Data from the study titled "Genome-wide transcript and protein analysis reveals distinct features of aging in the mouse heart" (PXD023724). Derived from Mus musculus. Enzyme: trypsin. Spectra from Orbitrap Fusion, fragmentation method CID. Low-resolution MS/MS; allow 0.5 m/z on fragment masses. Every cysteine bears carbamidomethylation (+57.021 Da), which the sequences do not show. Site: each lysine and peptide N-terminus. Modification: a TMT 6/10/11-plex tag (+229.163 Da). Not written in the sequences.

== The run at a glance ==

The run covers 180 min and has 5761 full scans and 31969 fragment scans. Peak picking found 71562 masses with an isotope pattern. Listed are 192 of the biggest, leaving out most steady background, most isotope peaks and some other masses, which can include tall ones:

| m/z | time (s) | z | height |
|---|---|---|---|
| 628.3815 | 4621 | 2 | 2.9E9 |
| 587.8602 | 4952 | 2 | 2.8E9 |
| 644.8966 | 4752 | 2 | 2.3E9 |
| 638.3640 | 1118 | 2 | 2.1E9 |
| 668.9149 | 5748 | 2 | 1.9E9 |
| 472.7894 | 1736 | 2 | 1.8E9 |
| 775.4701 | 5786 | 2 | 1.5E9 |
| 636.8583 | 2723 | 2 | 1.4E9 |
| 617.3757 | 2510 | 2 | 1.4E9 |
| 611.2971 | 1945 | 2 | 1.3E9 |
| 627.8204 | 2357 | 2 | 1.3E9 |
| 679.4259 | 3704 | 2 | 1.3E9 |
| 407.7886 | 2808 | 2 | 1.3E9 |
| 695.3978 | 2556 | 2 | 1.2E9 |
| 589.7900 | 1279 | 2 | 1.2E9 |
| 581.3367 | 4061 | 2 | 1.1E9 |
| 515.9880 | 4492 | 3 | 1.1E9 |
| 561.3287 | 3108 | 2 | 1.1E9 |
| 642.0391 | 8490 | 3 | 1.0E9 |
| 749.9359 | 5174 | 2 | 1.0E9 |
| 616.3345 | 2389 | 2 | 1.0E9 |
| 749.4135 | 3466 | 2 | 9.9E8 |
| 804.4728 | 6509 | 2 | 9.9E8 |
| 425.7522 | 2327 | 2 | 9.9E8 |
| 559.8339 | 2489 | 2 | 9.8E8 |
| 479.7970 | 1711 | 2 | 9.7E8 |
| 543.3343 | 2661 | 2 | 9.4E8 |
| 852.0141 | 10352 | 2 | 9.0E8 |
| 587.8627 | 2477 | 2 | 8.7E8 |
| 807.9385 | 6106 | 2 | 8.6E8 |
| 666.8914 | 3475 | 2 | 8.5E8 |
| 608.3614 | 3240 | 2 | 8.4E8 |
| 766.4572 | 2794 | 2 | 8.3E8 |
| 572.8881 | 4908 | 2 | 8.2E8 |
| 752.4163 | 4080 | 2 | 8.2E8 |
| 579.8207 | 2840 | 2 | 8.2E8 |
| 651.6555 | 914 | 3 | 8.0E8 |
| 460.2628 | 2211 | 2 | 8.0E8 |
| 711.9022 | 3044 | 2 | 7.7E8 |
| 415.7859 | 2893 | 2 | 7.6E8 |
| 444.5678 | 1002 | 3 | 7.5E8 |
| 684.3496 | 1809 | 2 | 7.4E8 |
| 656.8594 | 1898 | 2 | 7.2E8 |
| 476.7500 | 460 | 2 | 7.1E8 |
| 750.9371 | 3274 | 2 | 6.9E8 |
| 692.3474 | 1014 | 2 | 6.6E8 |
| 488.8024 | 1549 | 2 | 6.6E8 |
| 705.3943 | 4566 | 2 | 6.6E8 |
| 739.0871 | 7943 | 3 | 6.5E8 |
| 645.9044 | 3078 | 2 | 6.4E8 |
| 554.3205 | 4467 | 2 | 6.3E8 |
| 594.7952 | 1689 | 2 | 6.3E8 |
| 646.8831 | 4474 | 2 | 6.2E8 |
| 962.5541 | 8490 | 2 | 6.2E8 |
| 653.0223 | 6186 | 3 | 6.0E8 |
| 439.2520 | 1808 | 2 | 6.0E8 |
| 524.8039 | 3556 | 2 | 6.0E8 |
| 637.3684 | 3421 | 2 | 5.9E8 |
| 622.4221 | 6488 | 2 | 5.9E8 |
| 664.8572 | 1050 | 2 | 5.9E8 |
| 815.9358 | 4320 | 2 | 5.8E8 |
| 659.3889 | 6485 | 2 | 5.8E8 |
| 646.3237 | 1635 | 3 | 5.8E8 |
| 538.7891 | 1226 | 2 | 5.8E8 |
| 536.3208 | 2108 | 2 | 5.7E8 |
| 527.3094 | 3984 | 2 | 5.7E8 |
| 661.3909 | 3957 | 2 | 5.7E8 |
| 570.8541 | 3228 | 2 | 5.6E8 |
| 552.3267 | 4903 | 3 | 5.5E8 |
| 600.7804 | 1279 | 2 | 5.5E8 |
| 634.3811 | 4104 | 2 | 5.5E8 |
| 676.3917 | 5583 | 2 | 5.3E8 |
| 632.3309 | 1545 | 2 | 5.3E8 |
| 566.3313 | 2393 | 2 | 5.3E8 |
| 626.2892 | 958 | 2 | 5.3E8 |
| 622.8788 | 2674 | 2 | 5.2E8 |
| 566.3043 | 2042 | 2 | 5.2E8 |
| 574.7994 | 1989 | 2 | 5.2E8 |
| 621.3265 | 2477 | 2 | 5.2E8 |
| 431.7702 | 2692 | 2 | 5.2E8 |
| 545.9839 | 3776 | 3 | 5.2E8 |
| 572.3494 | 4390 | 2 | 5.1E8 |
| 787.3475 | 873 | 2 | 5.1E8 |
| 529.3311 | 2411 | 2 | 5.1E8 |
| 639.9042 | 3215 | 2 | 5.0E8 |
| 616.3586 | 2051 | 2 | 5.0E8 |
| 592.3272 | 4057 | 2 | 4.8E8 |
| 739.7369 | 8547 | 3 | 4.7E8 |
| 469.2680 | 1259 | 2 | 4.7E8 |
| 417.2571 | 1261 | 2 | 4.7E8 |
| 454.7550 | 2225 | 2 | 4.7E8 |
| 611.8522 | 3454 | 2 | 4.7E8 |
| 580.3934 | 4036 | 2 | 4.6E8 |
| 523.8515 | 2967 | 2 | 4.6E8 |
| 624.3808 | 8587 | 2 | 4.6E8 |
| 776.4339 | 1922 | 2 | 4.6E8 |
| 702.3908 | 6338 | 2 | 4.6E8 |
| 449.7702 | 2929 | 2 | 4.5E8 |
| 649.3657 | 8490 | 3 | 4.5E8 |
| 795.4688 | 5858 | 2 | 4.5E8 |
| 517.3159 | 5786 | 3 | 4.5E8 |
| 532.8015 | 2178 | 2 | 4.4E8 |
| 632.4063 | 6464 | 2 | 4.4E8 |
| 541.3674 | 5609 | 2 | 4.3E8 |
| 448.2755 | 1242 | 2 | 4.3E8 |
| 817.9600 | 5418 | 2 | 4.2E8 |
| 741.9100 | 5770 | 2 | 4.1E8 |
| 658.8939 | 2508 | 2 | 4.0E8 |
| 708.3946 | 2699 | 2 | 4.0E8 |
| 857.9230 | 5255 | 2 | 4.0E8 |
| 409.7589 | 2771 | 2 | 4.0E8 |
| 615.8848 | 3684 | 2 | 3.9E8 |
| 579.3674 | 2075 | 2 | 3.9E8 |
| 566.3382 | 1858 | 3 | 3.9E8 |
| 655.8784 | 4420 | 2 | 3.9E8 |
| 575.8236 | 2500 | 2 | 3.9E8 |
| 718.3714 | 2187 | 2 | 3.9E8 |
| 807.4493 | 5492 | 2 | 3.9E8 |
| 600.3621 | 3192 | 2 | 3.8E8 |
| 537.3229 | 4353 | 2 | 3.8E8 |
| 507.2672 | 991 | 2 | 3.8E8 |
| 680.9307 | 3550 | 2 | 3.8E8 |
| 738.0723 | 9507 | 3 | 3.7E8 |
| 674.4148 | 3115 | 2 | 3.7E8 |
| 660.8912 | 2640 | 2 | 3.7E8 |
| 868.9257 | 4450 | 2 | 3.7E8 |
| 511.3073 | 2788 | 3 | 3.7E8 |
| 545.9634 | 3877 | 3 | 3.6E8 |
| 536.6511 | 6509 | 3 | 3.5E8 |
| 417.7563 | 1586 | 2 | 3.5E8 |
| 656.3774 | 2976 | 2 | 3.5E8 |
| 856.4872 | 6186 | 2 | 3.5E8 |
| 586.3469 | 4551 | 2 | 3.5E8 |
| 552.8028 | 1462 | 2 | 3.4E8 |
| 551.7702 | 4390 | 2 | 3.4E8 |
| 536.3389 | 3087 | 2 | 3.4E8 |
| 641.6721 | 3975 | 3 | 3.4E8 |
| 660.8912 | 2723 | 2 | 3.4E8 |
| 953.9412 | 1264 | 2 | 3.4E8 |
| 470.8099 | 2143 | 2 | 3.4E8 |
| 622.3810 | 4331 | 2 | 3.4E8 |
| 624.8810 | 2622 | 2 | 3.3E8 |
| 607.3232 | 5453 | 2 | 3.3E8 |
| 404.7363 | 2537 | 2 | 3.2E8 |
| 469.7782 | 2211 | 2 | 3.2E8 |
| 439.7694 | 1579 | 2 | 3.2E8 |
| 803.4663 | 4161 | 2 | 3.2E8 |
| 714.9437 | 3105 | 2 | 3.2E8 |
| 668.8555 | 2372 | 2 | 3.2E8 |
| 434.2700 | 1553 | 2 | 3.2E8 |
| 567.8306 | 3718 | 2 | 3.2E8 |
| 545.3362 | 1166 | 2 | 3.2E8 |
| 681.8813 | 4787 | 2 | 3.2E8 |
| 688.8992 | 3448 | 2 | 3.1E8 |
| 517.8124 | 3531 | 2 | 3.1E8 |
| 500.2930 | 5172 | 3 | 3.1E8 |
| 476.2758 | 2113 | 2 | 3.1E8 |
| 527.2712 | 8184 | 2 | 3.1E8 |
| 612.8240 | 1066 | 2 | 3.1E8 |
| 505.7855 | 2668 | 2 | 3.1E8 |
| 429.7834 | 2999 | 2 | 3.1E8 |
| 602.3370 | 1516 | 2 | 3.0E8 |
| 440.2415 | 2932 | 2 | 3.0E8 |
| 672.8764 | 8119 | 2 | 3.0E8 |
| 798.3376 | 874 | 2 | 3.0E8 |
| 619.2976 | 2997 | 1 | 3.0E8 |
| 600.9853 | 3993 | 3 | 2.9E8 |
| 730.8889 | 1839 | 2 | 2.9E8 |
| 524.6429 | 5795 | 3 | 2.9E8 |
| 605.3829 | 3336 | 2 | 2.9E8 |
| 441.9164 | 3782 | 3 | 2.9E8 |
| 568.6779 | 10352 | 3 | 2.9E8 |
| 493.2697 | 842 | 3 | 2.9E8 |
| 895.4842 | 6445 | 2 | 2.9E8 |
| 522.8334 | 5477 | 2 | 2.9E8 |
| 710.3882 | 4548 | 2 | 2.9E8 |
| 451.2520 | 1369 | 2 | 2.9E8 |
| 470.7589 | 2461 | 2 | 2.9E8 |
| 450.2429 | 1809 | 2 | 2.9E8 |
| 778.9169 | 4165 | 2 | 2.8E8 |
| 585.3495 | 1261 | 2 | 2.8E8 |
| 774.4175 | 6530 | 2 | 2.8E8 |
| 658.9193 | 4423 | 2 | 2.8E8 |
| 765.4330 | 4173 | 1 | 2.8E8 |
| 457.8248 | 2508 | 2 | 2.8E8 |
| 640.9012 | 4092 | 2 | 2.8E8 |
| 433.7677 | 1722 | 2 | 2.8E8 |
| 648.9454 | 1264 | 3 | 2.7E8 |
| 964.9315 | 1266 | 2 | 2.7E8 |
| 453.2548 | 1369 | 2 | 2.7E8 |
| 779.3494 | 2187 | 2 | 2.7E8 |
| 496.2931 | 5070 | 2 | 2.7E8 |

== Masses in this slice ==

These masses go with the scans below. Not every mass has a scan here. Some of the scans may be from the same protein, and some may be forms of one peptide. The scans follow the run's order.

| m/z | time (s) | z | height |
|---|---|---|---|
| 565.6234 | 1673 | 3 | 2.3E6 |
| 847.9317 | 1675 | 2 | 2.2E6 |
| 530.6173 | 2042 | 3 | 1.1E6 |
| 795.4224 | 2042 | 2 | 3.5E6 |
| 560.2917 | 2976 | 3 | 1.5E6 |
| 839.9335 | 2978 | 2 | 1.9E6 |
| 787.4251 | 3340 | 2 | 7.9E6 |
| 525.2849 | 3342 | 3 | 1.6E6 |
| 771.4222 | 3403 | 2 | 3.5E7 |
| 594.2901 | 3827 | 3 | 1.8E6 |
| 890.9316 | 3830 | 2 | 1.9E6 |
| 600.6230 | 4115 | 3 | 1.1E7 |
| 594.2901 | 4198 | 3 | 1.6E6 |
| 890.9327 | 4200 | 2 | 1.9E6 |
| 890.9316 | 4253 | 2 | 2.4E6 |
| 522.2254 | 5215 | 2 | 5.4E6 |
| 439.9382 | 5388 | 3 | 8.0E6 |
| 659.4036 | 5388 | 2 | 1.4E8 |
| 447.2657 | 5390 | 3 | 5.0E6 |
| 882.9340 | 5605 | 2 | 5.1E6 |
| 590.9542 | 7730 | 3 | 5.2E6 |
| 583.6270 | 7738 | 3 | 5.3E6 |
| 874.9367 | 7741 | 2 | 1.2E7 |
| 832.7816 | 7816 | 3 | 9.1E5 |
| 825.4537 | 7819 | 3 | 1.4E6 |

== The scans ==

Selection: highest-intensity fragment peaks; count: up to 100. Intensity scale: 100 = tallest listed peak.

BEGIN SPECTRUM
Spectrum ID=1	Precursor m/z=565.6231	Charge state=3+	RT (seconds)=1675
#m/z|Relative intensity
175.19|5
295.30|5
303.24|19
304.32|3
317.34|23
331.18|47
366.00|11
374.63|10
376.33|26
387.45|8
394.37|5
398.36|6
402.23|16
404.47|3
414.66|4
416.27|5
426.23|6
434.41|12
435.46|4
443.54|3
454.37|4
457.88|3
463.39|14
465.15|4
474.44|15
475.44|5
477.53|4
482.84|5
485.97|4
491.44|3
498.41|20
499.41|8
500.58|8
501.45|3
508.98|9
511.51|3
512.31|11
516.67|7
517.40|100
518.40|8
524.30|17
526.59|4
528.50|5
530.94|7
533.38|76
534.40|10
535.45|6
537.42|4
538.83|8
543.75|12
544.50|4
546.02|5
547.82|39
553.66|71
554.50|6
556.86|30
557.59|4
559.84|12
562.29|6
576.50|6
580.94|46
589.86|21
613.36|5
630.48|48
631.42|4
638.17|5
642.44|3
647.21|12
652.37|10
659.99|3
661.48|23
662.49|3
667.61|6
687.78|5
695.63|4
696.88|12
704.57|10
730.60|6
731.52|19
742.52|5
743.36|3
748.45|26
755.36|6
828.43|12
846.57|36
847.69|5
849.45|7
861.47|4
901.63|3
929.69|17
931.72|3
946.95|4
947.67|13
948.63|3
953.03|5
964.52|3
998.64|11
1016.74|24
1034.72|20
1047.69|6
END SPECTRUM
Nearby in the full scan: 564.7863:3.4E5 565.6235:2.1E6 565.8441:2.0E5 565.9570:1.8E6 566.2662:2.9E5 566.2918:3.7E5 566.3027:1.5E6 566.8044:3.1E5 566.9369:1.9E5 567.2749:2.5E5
Annotated peaks: 175.19: y1+; 303.24: y2+; 402.23: y3+; 434.41: b2+; 435.46: b2+ M+1; 474.44: y8++; 508.98: y9-H2O++; 517.40: y4+; 518.40: y4+ M+1; 533.38: b8++; 559.84: precursor-H2O+++; 580.94: b9-H2O++; 589.86: b9++; 630.48: y5+; 661.48: b4+; 662.49: b4+ M+1; 696.88: b11++; 731.52: y6+; 748.45: b5+; 846.57: y7+; 847.69: y7+ M+1; 947.67: y8+; 948.63: y8+ M+1; 964.52: b7+; 1034.72: y9+
Best match: GM(+15.99)QVSTDTLDVQR [0.99]

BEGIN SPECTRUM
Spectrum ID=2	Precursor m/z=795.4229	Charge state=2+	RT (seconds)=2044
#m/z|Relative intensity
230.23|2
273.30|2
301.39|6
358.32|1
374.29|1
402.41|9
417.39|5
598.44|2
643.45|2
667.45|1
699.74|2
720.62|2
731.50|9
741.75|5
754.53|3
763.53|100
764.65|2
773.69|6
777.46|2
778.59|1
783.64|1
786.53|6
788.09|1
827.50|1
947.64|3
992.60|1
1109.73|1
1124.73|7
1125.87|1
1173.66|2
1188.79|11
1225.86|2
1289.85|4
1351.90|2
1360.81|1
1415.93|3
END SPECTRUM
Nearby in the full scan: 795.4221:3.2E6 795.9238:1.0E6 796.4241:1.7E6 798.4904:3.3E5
Annotated peaks: 273.30: a1+; 301.39: b1+; 402.41: b2+; 417.39: y3+; 598.44: b4+; 643.45: y5+; 786.53: precursor-H2O++; 947.64: b7+; 1188.79: y10+; 1289.85: y11+; 1415.93: b11+
Best match: ATPVTM(+15.99)TPEIER [0.99]

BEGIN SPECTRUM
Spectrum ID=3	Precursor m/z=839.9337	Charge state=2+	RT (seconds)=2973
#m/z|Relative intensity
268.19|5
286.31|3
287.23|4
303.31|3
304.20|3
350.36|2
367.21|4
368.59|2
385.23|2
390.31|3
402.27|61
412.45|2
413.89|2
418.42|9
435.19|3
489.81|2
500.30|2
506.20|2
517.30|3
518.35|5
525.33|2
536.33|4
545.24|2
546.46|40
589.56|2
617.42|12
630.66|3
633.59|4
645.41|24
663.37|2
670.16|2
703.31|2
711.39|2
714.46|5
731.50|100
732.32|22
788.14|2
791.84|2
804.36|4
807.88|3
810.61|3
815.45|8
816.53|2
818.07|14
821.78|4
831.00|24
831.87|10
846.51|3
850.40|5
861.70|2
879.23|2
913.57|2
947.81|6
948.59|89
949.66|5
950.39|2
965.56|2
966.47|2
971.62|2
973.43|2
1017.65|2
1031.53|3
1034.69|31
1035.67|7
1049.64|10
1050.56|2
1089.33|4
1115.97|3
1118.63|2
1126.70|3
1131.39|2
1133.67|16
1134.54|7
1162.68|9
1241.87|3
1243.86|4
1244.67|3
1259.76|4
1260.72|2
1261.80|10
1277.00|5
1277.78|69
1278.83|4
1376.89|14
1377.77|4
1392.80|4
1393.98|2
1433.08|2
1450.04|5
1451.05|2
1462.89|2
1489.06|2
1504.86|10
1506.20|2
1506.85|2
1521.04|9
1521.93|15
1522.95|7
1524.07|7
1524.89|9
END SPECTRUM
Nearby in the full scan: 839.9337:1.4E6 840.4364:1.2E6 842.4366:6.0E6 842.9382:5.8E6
Against scan 1, the neutral mass is about 15.99 Da lighter. The peaks in common include scan 1's y2+, y3+, y4+, y6+, y7+ and y9+. Shifted by that mass: scan 1's b2+ to 418.42, b4+ to 645.41, b7+ to 948.59.
Annotated peaks: 286.31: y2-NH3+; 287.23: b1+; 303.31: y2+; 390.31: a2+; 402.27: y3+; 418.42: b2+; 500.30: y4-NH3+; 517.30: y4+; 546.46: b3+; 617.42: a4+; 645.41: b4+; 731.50: y6+; 732.32: y6+ M+1; 815.45: b6-H2O+; 831.00: precursor-H2O++; 846.51: y7+; 948.59: b7+; 949.66: b7+ M+1; 1017.65: y9-NH3+; 1031.53: b8-H2O+; 1034.69: y9+; 1035.67: y9+ M+1; 1049.64: b8+; 1050.56: b8+ M+1; 1133.67: y10+; 1134.54: y10+ M+1; 1162.68: b9+; 1259.76: b10-H2O+; 1261.80: y11+; 1277.78: b10+; 1278.83: b10+ M+1; 1376.89: b11+; 1377.77: b11+ M+1; 1392.80: y12+; 1393.98: y12+ M+1; 1504.86: b12+
Best match: GMQVSTDTLDVQR [0.99]

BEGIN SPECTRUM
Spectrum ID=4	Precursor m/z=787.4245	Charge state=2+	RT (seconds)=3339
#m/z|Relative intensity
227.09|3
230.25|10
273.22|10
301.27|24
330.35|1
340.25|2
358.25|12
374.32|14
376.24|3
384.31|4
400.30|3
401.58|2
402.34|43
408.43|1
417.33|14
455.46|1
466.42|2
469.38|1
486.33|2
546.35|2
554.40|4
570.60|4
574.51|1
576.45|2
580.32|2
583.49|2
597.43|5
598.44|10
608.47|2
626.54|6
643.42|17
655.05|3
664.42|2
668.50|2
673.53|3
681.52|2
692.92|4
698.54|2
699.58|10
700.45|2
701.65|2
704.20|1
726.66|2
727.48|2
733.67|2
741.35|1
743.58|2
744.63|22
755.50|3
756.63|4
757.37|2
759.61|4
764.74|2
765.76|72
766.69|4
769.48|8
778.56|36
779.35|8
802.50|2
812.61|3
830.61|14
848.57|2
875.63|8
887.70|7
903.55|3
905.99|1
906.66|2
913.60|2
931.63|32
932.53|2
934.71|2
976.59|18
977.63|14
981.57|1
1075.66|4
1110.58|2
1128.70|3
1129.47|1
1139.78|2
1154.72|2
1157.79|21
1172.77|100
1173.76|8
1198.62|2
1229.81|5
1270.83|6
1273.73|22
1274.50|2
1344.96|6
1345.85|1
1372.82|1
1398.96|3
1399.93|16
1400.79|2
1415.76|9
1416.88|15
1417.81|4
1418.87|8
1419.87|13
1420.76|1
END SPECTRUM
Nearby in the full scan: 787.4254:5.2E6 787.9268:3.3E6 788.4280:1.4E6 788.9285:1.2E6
Against scan 2, this peptide measures about 16.00 Da lighter. Shared peaks include scan 2's b1+, b2+, b4+, y3+ and y5+. Moved by the same mass: scan 2's b7+ to 931.63, b11+ to 1399.93, y10+ to 1172.77, y11+ to 1273.73.
Annotated peaks: 273.22: a1+; 301.27: b1+; 374.32: a2+; 384.31: b2-H2O+; 400.30: y3-NH3+; 402.34: b2+; 417.33: y3+; 546.35: y4+; 570.60: a4+; 598.44: b4+; 643.42: y5+; 681.52: b5-H2O+; 699.58: b5+; 700.45: b5+ M+1; 744.63: y6+; 778.56: precursor-H2O++; 812.61: b6-H2O+; 830.61: b6+; 875.63: y7+; 913.60: b7-H2O+; 931.63: b7+; 932.53: b7+ M+1; 976.59: y8+; 977.63: y8+ M+1; 1075.66: y9+; 1139.78: b9-H2O+; 1154.72: y10-H2O+; 1157.79: b9+; 1172.77: y10+; 1173.76: y10+ M+1; 1270.83: b10+; 1273.73: y11+; 1399.93: b11+; 1400.79: b11+ M+1
Best match: ATPVTMTPEIER [0.99]

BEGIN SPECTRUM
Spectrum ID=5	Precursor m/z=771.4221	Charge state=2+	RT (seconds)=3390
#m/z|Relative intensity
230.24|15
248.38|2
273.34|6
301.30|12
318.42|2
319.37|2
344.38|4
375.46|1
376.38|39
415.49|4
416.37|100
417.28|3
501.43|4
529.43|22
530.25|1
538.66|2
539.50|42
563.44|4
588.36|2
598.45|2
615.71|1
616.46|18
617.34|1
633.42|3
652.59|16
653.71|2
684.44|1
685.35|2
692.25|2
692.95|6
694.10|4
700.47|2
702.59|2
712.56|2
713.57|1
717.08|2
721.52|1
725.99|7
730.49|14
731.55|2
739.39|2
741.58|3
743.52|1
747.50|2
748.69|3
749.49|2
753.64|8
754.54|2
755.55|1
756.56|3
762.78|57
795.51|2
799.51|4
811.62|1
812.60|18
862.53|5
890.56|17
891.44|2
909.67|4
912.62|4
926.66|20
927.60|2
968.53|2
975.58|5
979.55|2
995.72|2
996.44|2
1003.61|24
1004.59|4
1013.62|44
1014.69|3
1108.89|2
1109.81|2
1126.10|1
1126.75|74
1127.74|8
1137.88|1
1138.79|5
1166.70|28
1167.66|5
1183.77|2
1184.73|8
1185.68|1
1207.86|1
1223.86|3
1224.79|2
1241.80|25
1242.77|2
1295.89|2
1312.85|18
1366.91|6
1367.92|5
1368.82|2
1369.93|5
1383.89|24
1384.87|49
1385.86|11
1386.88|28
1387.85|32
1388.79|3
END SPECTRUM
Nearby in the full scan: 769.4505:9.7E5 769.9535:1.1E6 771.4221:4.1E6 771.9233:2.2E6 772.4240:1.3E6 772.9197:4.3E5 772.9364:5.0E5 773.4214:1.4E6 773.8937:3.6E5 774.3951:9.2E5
Annotated peaks: 273.34: a1+; 301.30: b1+; 376.38: y1+; 416.37: b2+; 417.28: b2+ M+1; 501.43: a3+; 529.43: b3+; 530.25: b3+ M+1; 539.50: y2+; 616.46: b4+; 617.34: b4+ M+1; 652.59: y3+; 653.71: y3+ M+1; 702.59: a5+; 730.49: b5+; 731.55: b5+ M+1; 762.78: precursor-H2O++; 812.60: y4+; 862.53: a6+; 890.56: b6+; 891.44: b6+ M+1; 909.67: y5-NH3+; 926.66: y5+; 927.60: y5+ M+1; 995.72: y6-H2O+; 1003.61: b7+; 1004.59: b7+ M+1; 1013.62: y6+; 1014.69: y6+ M+1; 1126.75: y7+; 1127.74: y7+ M+1; 1138.79: a8+; 1166.70: b8+; 1167.66: b8+ M+1; 1223.86: y8-H2O+; 1241.80: y8+; 1242.77: y8+ M+1
Best match: ADLSNCLYK [0.99]

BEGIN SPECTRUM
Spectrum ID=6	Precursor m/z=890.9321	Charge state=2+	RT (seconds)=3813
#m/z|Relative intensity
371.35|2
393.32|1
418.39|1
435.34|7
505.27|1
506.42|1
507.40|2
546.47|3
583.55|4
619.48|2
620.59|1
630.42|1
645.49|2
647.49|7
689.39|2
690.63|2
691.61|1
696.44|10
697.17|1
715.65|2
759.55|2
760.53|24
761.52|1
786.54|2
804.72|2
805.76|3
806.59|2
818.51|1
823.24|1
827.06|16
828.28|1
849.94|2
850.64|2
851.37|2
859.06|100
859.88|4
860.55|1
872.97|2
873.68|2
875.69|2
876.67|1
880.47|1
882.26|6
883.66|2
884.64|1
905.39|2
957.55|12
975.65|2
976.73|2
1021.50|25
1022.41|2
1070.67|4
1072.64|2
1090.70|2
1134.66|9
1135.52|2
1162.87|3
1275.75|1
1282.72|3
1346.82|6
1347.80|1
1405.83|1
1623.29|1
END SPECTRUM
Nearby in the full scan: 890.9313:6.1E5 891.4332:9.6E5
Annotated peaks: 435.34: y3+; 546.47: b3+; 647.49: y5+; 760.53: y6+; 761.52: y6+ M+1; 875.69: y7+; 876.67: y7+ M+1; 882.26: precursor-H2O++; 1021.50: b7+; 1022.41: b7+ M+1; 1134.66: b8+; 1135.52: b8+ M+1; 1346.82: b10+; 1347.80: b10+ M+1
Best match: GMQVNM(+15.99)DIPDM(+15.99)LR [0.99]

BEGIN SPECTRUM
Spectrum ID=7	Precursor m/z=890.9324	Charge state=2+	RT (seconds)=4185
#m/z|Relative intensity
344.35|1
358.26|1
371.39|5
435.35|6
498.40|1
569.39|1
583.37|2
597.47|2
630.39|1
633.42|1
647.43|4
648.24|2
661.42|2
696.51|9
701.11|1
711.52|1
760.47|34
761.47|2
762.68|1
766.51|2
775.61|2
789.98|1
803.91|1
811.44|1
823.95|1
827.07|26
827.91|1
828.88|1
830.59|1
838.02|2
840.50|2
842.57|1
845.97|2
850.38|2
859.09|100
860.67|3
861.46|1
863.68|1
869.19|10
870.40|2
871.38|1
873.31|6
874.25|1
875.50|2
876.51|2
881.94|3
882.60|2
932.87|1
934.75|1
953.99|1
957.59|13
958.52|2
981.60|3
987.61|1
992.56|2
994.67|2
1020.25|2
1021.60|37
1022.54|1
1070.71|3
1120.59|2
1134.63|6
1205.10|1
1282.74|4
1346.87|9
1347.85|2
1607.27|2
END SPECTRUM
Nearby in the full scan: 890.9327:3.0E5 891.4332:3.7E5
Same precursor as scan 6, but 6 min later. A modification may sit on another residue here, which would move the fragments between the two sites. The peaks in common include that scan's b7+, b8+, b10+, y3+, y5+, y6+ and y7+.
Annotated peaks: 435.35: y3+; 647.43: y5+; 648.24: y5+ M+1; 661.42: b4+; 760.47: y6+; 761.47: y6+ M+1; 775.61: b5+; 875.50: y7+; 876.51: y7+ M+1; 881.94: precursor-H2O++; 1021.60: b7+; 1022.54: b7+ M+1; 1120.59: y9+; 1134.63: b8+; 1346.87: b10+; 1347.85: b10+ M+1
Best match: GM(+15.99)QVNMDIPDM(+15.99)LR [0.99]

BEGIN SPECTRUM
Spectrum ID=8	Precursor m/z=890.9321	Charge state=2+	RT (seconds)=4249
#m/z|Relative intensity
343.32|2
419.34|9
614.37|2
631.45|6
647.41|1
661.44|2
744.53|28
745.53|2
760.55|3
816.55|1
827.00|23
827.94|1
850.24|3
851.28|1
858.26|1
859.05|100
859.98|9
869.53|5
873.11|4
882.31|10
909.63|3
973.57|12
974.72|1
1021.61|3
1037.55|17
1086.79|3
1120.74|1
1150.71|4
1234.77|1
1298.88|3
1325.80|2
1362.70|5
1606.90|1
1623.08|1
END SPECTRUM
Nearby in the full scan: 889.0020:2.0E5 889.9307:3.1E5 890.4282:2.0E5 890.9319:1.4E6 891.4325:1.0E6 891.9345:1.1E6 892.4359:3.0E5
Annotated peaks: 419.34: y3+; 614.37: y5-NH3+; 631.45: y5+; 661.44: b4+; 744.53: y6+; 745.53: y6+ M+1; 882.31: precursor-H2O++; 1037.55: b7+; 1150.71: b8+; 1362.70: b10+; 1606.90: b12+
Best match: GM(+15.99)QVNM(+15.99)DIPDMLR [0.99]

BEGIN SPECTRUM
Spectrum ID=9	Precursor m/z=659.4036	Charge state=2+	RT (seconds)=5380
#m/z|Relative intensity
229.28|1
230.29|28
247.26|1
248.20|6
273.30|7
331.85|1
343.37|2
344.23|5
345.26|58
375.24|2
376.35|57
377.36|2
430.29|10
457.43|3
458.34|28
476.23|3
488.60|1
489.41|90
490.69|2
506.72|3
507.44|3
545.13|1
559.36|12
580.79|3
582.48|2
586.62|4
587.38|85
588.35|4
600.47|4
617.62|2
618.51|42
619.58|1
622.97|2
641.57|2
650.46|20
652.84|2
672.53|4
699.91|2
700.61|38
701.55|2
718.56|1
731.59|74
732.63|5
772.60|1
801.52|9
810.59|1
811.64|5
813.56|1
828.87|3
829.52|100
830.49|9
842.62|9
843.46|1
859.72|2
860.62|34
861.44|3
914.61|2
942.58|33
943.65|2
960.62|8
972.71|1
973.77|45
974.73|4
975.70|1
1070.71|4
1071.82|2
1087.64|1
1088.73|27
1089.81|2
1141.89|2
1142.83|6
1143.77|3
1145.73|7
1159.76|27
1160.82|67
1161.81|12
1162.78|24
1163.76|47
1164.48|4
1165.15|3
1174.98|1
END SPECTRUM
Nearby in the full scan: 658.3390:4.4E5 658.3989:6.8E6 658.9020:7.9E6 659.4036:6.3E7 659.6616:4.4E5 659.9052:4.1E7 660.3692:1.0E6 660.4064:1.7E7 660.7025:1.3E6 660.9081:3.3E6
Annotated peaks: 345.26: b1+; 376.35: y1+; 377.36: y1+ M+1; 430.29: a2+; 458.34: b2+; 489.41: y2+; 559.36: a3+; 587.38: b3+; 588.35: b3+ M+1; 600.47: y3-H2O+; 618.51: y3+; 619.58: y3+ M+1; 650.46: precursor-H2O++; 672.53: a4+; 700.61: b4+; 701.55: b4+ M+1; 731.59: y4+; 732.63: y4+ M+1; 801.52: a5+; 811.64: b5-H2O+; 829.52: b5+; 830.49: b5+ M+1; 842.62: y5-H2O+; 843.46: y5-H2O+ M+1; 860.62: y5+; 861.44: y5+ M+1; 914.61: a6+; 942.58: b6+; 943.65: b6+ M+1; 973.77: y6+; 974.73: y6+ M+1
Best match: DLELEIK [0.99]

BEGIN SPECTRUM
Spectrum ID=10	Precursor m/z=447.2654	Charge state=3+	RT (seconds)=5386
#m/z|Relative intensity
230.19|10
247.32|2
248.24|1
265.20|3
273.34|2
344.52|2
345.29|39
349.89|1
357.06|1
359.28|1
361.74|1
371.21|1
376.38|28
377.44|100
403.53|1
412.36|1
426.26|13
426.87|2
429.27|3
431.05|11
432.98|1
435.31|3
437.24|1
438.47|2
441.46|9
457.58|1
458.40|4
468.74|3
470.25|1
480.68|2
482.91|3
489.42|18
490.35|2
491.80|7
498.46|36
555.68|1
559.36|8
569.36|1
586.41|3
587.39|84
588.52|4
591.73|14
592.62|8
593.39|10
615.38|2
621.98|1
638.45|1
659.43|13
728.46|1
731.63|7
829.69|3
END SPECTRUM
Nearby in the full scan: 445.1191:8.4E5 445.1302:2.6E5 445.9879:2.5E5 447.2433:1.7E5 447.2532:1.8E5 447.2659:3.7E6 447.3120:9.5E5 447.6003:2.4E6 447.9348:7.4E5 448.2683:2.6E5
Compared with scan 9, this peptide measures about 21.98 Da heavier. Recurring here: that scan's b1+, b2+, b3+, y1+ and y2+.
Annotated peaks: 345.29: b1+; 376.38: y1+; 377.44: y4++; 426.26: b5++; 441.46: precursor-H2O+++; 458.40: b2+; 482.91: b6++; 489.42: y2+; 490.35: y2+ M+1; 498.46: y6++; 559.36: a3+; 587.39: b3+; 588.52: b3+ M+1
Best match: DLELEIK plus a sodium ion in place of a proton (+21.982 Da), site not determined [0.90]

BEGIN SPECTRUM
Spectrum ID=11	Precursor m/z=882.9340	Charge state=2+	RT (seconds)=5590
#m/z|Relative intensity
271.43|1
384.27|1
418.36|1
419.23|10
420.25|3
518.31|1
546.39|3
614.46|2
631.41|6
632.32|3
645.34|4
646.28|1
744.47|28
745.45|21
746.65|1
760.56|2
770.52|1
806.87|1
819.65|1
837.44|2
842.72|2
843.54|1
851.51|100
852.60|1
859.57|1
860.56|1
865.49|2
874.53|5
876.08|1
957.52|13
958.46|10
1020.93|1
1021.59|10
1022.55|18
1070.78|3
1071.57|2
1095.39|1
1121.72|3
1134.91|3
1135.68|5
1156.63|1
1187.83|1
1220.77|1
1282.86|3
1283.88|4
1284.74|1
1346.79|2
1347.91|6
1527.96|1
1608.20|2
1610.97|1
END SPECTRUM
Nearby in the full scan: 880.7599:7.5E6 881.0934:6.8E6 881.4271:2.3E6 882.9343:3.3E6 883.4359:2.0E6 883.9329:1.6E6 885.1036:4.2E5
Compared with scan 6, this peptide measures about 16.00 Da lighter. Recurring here: scan 6's b3+, b7+ and b10+. Moved by the same mass: scan 6's y3+ to 419.23, y5+ to 631.41, y6+ to 744.47.
Annotated peaks: 419.23: y3+; 420.25: y3+ M+1; 546.39: b3+; 614.46: y5-NH3+; 631.41: y5+; 632.32: y5+ M+1; 645.34: b4+; 646.28: b4+ M+1; 744.47: y6+; 1021.59: b7+; 1346.79: b10+; 1347.91: y11+
Best match: GMQVNM(+15.99)DIPDMLR [0.99]

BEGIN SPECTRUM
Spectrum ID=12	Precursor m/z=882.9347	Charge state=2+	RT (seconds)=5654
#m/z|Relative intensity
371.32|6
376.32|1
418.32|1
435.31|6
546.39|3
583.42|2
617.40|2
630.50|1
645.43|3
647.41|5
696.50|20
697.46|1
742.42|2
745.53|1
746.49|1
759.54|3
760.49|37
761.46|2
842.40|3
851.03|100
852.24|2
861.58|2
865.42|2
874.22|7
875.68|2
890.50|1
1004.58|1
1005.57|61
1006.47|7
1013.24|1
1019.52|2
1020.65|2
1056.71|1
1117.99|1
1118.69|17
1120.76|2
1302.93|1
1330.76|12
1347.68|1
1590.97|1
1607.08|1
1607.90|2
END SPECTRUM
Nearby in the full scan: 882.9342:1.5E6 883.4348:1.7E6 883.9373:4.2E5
Against scan 6, this peptide measures about 15.99 Da lighter. Shared peaks include scan 6's b3+, y3+, y5+ and y6+. Shifted by that mass: scan 6's b7+ to 1005.57, b8+ to 1118.69, b10+ to 1330.76.
Annotated peaks: 435.31: y3+; 546.39: b3+; 645.43: b4+; 647.41: y5+; 759.54: b5+; 760.49: y6+; 761.46: y6+ M+1; 874.22: precursor-H2O++; 890.50: b6+; 1005.57: b7+; 1118.69: b8+; 1120.76: y9+; 1330.76: b10+
Best match: GMQVNMDIPDM(+15.99)LR [0.99]

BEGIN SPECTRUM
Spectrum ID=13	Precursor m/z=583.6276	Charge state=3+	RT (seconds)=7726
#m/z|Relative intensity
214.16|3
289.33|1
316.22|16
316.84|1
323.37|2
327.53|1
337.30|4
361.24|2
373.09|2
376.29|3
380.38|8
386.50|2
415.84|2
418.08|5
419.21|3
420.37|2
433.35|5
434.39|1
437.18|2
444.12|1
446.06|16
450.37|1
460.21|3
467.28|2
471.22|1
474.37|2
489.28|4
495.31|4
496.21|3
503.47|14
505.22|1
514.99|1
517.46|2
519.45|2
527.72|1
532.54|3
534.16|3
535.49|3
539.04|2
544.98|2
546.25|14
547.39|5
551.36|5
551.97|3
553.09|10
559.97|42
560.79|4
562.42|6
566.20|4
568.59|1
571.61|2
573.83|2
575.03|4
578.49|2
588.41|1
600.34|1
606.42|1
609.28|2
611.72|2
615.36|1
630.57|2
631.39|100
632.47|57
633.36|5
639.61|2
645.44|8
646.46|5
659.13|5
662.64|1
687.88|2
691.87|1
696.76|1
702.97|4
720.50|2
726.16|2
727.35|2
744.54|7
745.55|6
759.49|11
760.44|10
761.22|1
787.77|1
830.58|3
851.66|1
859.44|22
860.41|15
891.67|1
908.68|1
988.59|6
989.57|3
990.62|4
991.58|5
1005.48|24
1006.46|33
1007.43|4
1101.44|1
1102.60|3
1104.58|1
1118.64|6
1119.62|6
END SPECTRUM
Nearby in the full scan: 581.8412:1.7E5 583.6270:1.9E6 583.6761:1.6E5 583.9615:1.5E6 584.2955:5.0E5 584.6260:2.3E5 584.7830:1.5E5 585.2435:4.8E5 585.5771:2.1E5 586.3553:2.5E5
Relative to scan 11, the neutral mass is about 15.99 Da lighter. Shared peaks include that scan's b3+, b4+, y5+ and y6+. Moved by the same mass: scan 11's b7+ to 1005.48.
Annotated peaks: 316.22: y5++; 380.38: b5++; 446.06: b6++; 503.47: b7++; 546.25: b3+; 547.39: b3+ M+1; 553.09: y9++; 559.97: b8++; 631.39: y5+; 645.44: b4+; 744.54: y6+; 759.49: b5+; 859.44: y7+; 860.41: y7+ M+1; 990.62: y8+; 1005.48: b7+; 1118.64: b8+
Best match: GMQVNMDIPDMLR [0.99]

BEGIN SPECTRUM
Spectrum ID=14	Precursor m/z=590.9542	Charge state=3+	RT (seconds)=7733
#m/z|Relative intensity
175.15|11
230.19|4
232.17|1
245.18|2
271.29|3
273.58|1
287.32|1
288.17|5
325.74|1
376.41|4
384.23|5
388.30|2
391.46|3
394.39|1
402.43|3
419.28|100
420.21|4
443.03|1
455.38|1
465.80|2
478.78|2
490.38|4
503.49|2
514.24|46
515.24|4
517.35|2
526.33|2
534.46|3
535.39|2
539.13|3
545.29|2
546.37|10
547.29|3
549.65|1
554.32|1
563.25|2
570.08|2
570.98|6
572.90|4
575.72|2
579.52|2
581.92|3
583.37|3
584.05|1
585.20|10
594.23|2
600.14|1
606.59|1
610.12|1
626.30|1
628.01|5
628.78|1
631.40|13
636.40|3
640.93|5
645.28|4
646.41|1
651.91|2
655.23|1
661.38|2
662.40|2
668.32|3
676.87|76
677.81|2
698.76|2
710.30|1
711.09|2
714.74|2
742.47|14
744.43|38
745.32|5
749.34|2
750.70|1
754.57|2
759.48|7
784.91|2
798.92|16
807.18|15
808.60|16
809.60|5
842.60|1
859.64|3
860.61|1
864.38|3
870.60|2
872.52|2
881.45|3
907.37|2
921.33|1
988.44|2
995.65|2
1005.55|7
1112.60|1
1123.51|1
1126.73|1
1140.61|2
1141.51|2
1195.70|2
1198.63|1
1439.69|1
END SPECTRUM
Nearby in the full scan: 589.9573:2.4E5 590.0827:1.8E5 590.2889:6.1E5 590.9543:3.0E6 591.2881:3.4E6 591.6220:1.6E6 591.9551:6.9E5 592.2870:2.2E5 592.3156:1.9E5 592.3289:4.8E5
Against scan 13, this peptide measures about 21.98 Da heavier. Shared peaks include scan 13's b3+, b4+, b5+, y5+ and y6+. Shifted by that mass, divided by the ion's charge: scan 13's b7++ to 514.24, b8+ to 1140.61, b8++ to 570.98, y7+ to 881.45.
Annotated peaks: 175.15: y1+; 271.29: y2-NH3+; 288.17: y2+; 419.28: y3+; 420.21: y3+ M+1; 514.24: b7++; 517.35: y4-NH3+; 546.37: b3+; 547.29: b3+ M+1; 570.98: b8++; 585.20: precursor-H2O+++; 631.40: y5+; 645.28: b4+; 646.41: b4+ M+1; 676.87: b10++; 742.47: b11++ or b5-NH3+; 744.43: y6+; 745.32: y6+ M+1; 759.48: b5+; 798.92: b12++; 864.38: y7-NH3+; 881.45: y7+; 1140.61: b8+; 1141.51: b8+ M+1
Best match: GMQVNMDIPDMLR + a sodium ion in place of a proton (+21.982 Da) (site open) [0.90]

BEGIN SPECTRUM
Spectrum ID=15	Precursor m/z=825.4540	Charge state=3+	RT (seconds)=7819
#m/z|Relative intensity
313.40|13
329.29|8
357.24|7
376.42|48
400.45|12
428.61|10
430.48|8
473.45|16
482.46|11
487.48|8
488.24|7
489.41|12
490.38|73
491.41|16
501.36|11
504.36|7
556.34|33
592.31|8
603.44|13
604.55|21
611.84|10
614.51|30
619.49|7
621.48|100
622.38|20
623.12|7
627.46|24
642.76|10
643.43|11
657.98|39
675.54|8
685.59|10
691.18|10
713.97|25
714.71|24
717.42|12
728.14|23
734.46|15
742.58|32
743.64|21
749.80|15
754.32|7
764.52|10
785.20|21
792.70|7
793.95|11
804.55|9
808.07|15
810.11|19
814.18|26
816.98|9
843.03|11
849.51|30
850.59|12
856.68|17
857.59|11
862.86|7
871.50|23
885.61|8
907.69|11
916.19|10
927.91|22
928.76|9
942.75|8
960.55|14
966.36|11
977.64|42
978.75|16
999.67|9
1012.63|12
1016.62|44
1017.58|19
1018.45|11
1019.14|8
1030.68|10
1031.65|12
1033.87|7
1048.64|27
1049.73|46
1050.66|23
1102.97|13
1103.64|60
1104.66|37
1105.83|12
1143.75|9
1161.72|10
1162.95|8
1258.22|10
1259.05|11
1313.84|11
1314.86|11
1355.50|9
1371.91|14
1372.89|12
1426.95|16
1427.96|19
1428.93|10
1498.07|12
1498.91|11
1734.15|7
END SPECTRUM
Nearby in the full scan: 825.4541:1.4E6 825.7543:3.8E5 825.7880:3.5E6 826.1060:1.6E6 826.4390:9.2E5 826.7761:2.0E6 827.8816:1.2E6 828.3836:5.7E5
Annotated peaks: 329.29: b1+; 376.42: y1+; 430.48: b2+; 473.45: a3+; 489.41: y6++; 490.38: y2+; 491.41: y2+ M+1; 501.36: b3+; 603.44: y3-H2O+; 614.51: b4+; 621.48: y3+; 622.38: y3+ M+1; 713.97: b12++; 734.46: y4+; 742.58: b5+; 749.80: b13++; 804.55: b14-H2O++; 810.11: y12++; 849.51: y5+; 850.59: y5+ M+1; 856.68: b7+; 857.59: b7+ M+1; 927.91: b16++; 960.55: y6-NH3+; 977.64: y6+; 978.75: y6+ M+1; 1016.62: b8+; 1017.58: b8+ M+1; 1030.68: y7-H2O+; 1031.65: y7-NH3+; 1048.64: y7+; 1103.64: b9+; 1104.66: b9+ M+1; 1143.75: y8-H2O+; 1161.72: y8+; 1313.84: b11+; 1371.91: y10+; 1372.89: y10+ M+1; 1426.95: b12+
Best match: VTALQGGCSPLLAQDIMNK [0.99]

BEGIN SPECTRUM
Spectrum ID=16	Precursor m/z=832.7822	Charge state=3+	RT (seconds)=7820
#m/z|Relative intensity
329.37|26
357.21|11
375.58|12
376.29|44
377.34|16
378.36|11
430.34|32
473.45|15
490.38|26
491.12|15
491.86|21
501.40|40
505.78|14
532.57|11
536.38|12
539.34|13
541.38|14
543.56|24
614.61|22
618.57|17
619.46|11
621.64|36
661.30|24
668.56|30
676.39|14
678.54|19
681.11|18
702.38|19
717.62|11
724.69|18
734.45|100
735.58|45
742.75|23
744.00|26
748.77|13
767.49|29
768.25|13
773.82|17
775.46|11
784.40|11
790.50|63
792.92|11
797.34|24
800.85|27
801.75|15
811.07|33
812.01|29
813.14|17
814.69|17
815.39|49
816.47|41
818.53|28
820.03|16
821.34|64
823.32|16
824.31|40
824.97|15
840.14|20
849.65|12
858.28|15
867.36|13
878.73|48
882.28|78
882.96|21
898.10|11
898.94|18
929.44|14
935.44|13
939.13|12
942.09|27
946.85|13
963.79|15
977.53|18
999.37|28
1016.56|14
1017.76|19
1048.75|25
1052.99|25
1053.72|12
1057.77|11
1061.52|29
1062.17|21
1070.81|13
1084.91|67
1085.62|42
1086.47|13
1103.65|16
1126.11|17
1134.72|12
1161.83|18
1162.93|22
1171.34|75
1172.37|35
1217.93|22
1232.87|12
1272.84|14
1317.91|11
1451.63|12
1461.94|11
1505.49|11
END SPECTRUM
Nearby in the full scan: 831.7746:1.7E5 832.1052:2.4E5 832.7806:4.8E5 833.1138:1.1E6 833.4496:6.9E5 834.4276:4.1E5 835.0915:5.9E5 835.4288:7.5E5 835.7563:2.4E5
Annotated peaks: none
Best match: none found

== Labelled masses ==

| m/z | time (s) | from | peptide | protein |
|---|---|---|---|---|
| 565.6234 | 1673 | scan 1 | GM(+15.99)QVSTDTLDVQR | Nebl |
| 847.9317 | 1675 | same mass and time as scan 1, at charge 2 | GM(+15.99)QVSTDTLDVQR | Nebl |
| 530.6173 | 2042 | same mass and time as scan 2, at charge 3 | ATPVTM(+15.99)TPEIER | Nebl |
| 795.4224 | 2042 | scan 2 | ATPVTM(+15.99)TPEIER | Nebl |
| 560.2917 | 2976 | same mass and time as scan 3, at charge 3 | GMQVSTDTLDVQR | Nebl |
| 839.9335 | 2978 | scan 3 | GMQVSTDTLDVQR | Nebl |
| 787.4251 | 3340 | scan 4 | ATPVTMTPEIER | Nebl |
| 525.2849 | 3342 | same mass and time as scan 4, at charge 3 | ATPVTMTPEIER | Nebl |
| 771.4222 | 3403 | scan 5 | ADLSNCLYK | Nebl |
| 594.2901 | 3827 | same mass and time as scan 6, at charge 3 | GMQVNM(+15.99)DIPDM(+15.99)LR | Nebl |
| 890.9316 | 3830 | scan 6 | GMQVNM(+15.99)DIPDM(+15.99)LR | Nebl |
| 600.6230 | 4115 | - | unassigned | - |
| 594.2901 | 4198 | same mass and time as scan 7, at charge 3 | GM(+15.99)QVNMDIPDM(+15.99)LR | Nebl |
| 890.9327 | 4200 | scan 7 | GM(+15.99)QVNMDIPDM(+15.99)LR | Nebl |
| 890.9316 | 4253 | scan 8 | GM(+15.99)QVNM(+15.99)DIPDMLR | Nebl |
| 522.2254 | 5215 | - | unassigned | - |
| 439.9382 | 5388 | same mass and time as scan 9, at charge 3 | DLELEIK | Nebl |
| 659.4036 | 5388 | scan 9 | DLELEIK | Nebl |
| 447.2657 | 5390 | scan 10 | DLELEIK + a sodium ion in place of a proton (+21.982 Da) (site open) | Nebl |
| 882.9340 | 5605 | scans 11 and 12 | GMQVNMDIPDM(+15.99)LR | Nebl |
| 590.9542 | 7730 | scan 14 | GMQVNMDIPDMLR with a sodium ion in place of a proton (+21.982 Da) (unlocalised) | Nebl |
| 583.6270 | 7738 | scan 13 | GMQVNMDIPDMLR | Nebl |
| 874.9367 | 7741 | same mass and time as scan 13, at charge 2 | GMQVNMDIPDMLR | Nebl |
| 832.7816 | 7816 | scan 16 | unassigned | - |
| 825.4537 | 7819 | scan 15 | VTALQGGCSPLLAQDIMNK | Map4 |

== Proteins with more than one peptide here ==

- Scans 1, 2, 3, 4, 5, 6, 7, 8, 9, 10, 11, 12, 13 and 14: 5 peptides of Nebulette (Nebl, B7ZCI2). These scans cover residues 95-103, 452-458, 498-510, 535-547 and 664-675 of its 1014 residues.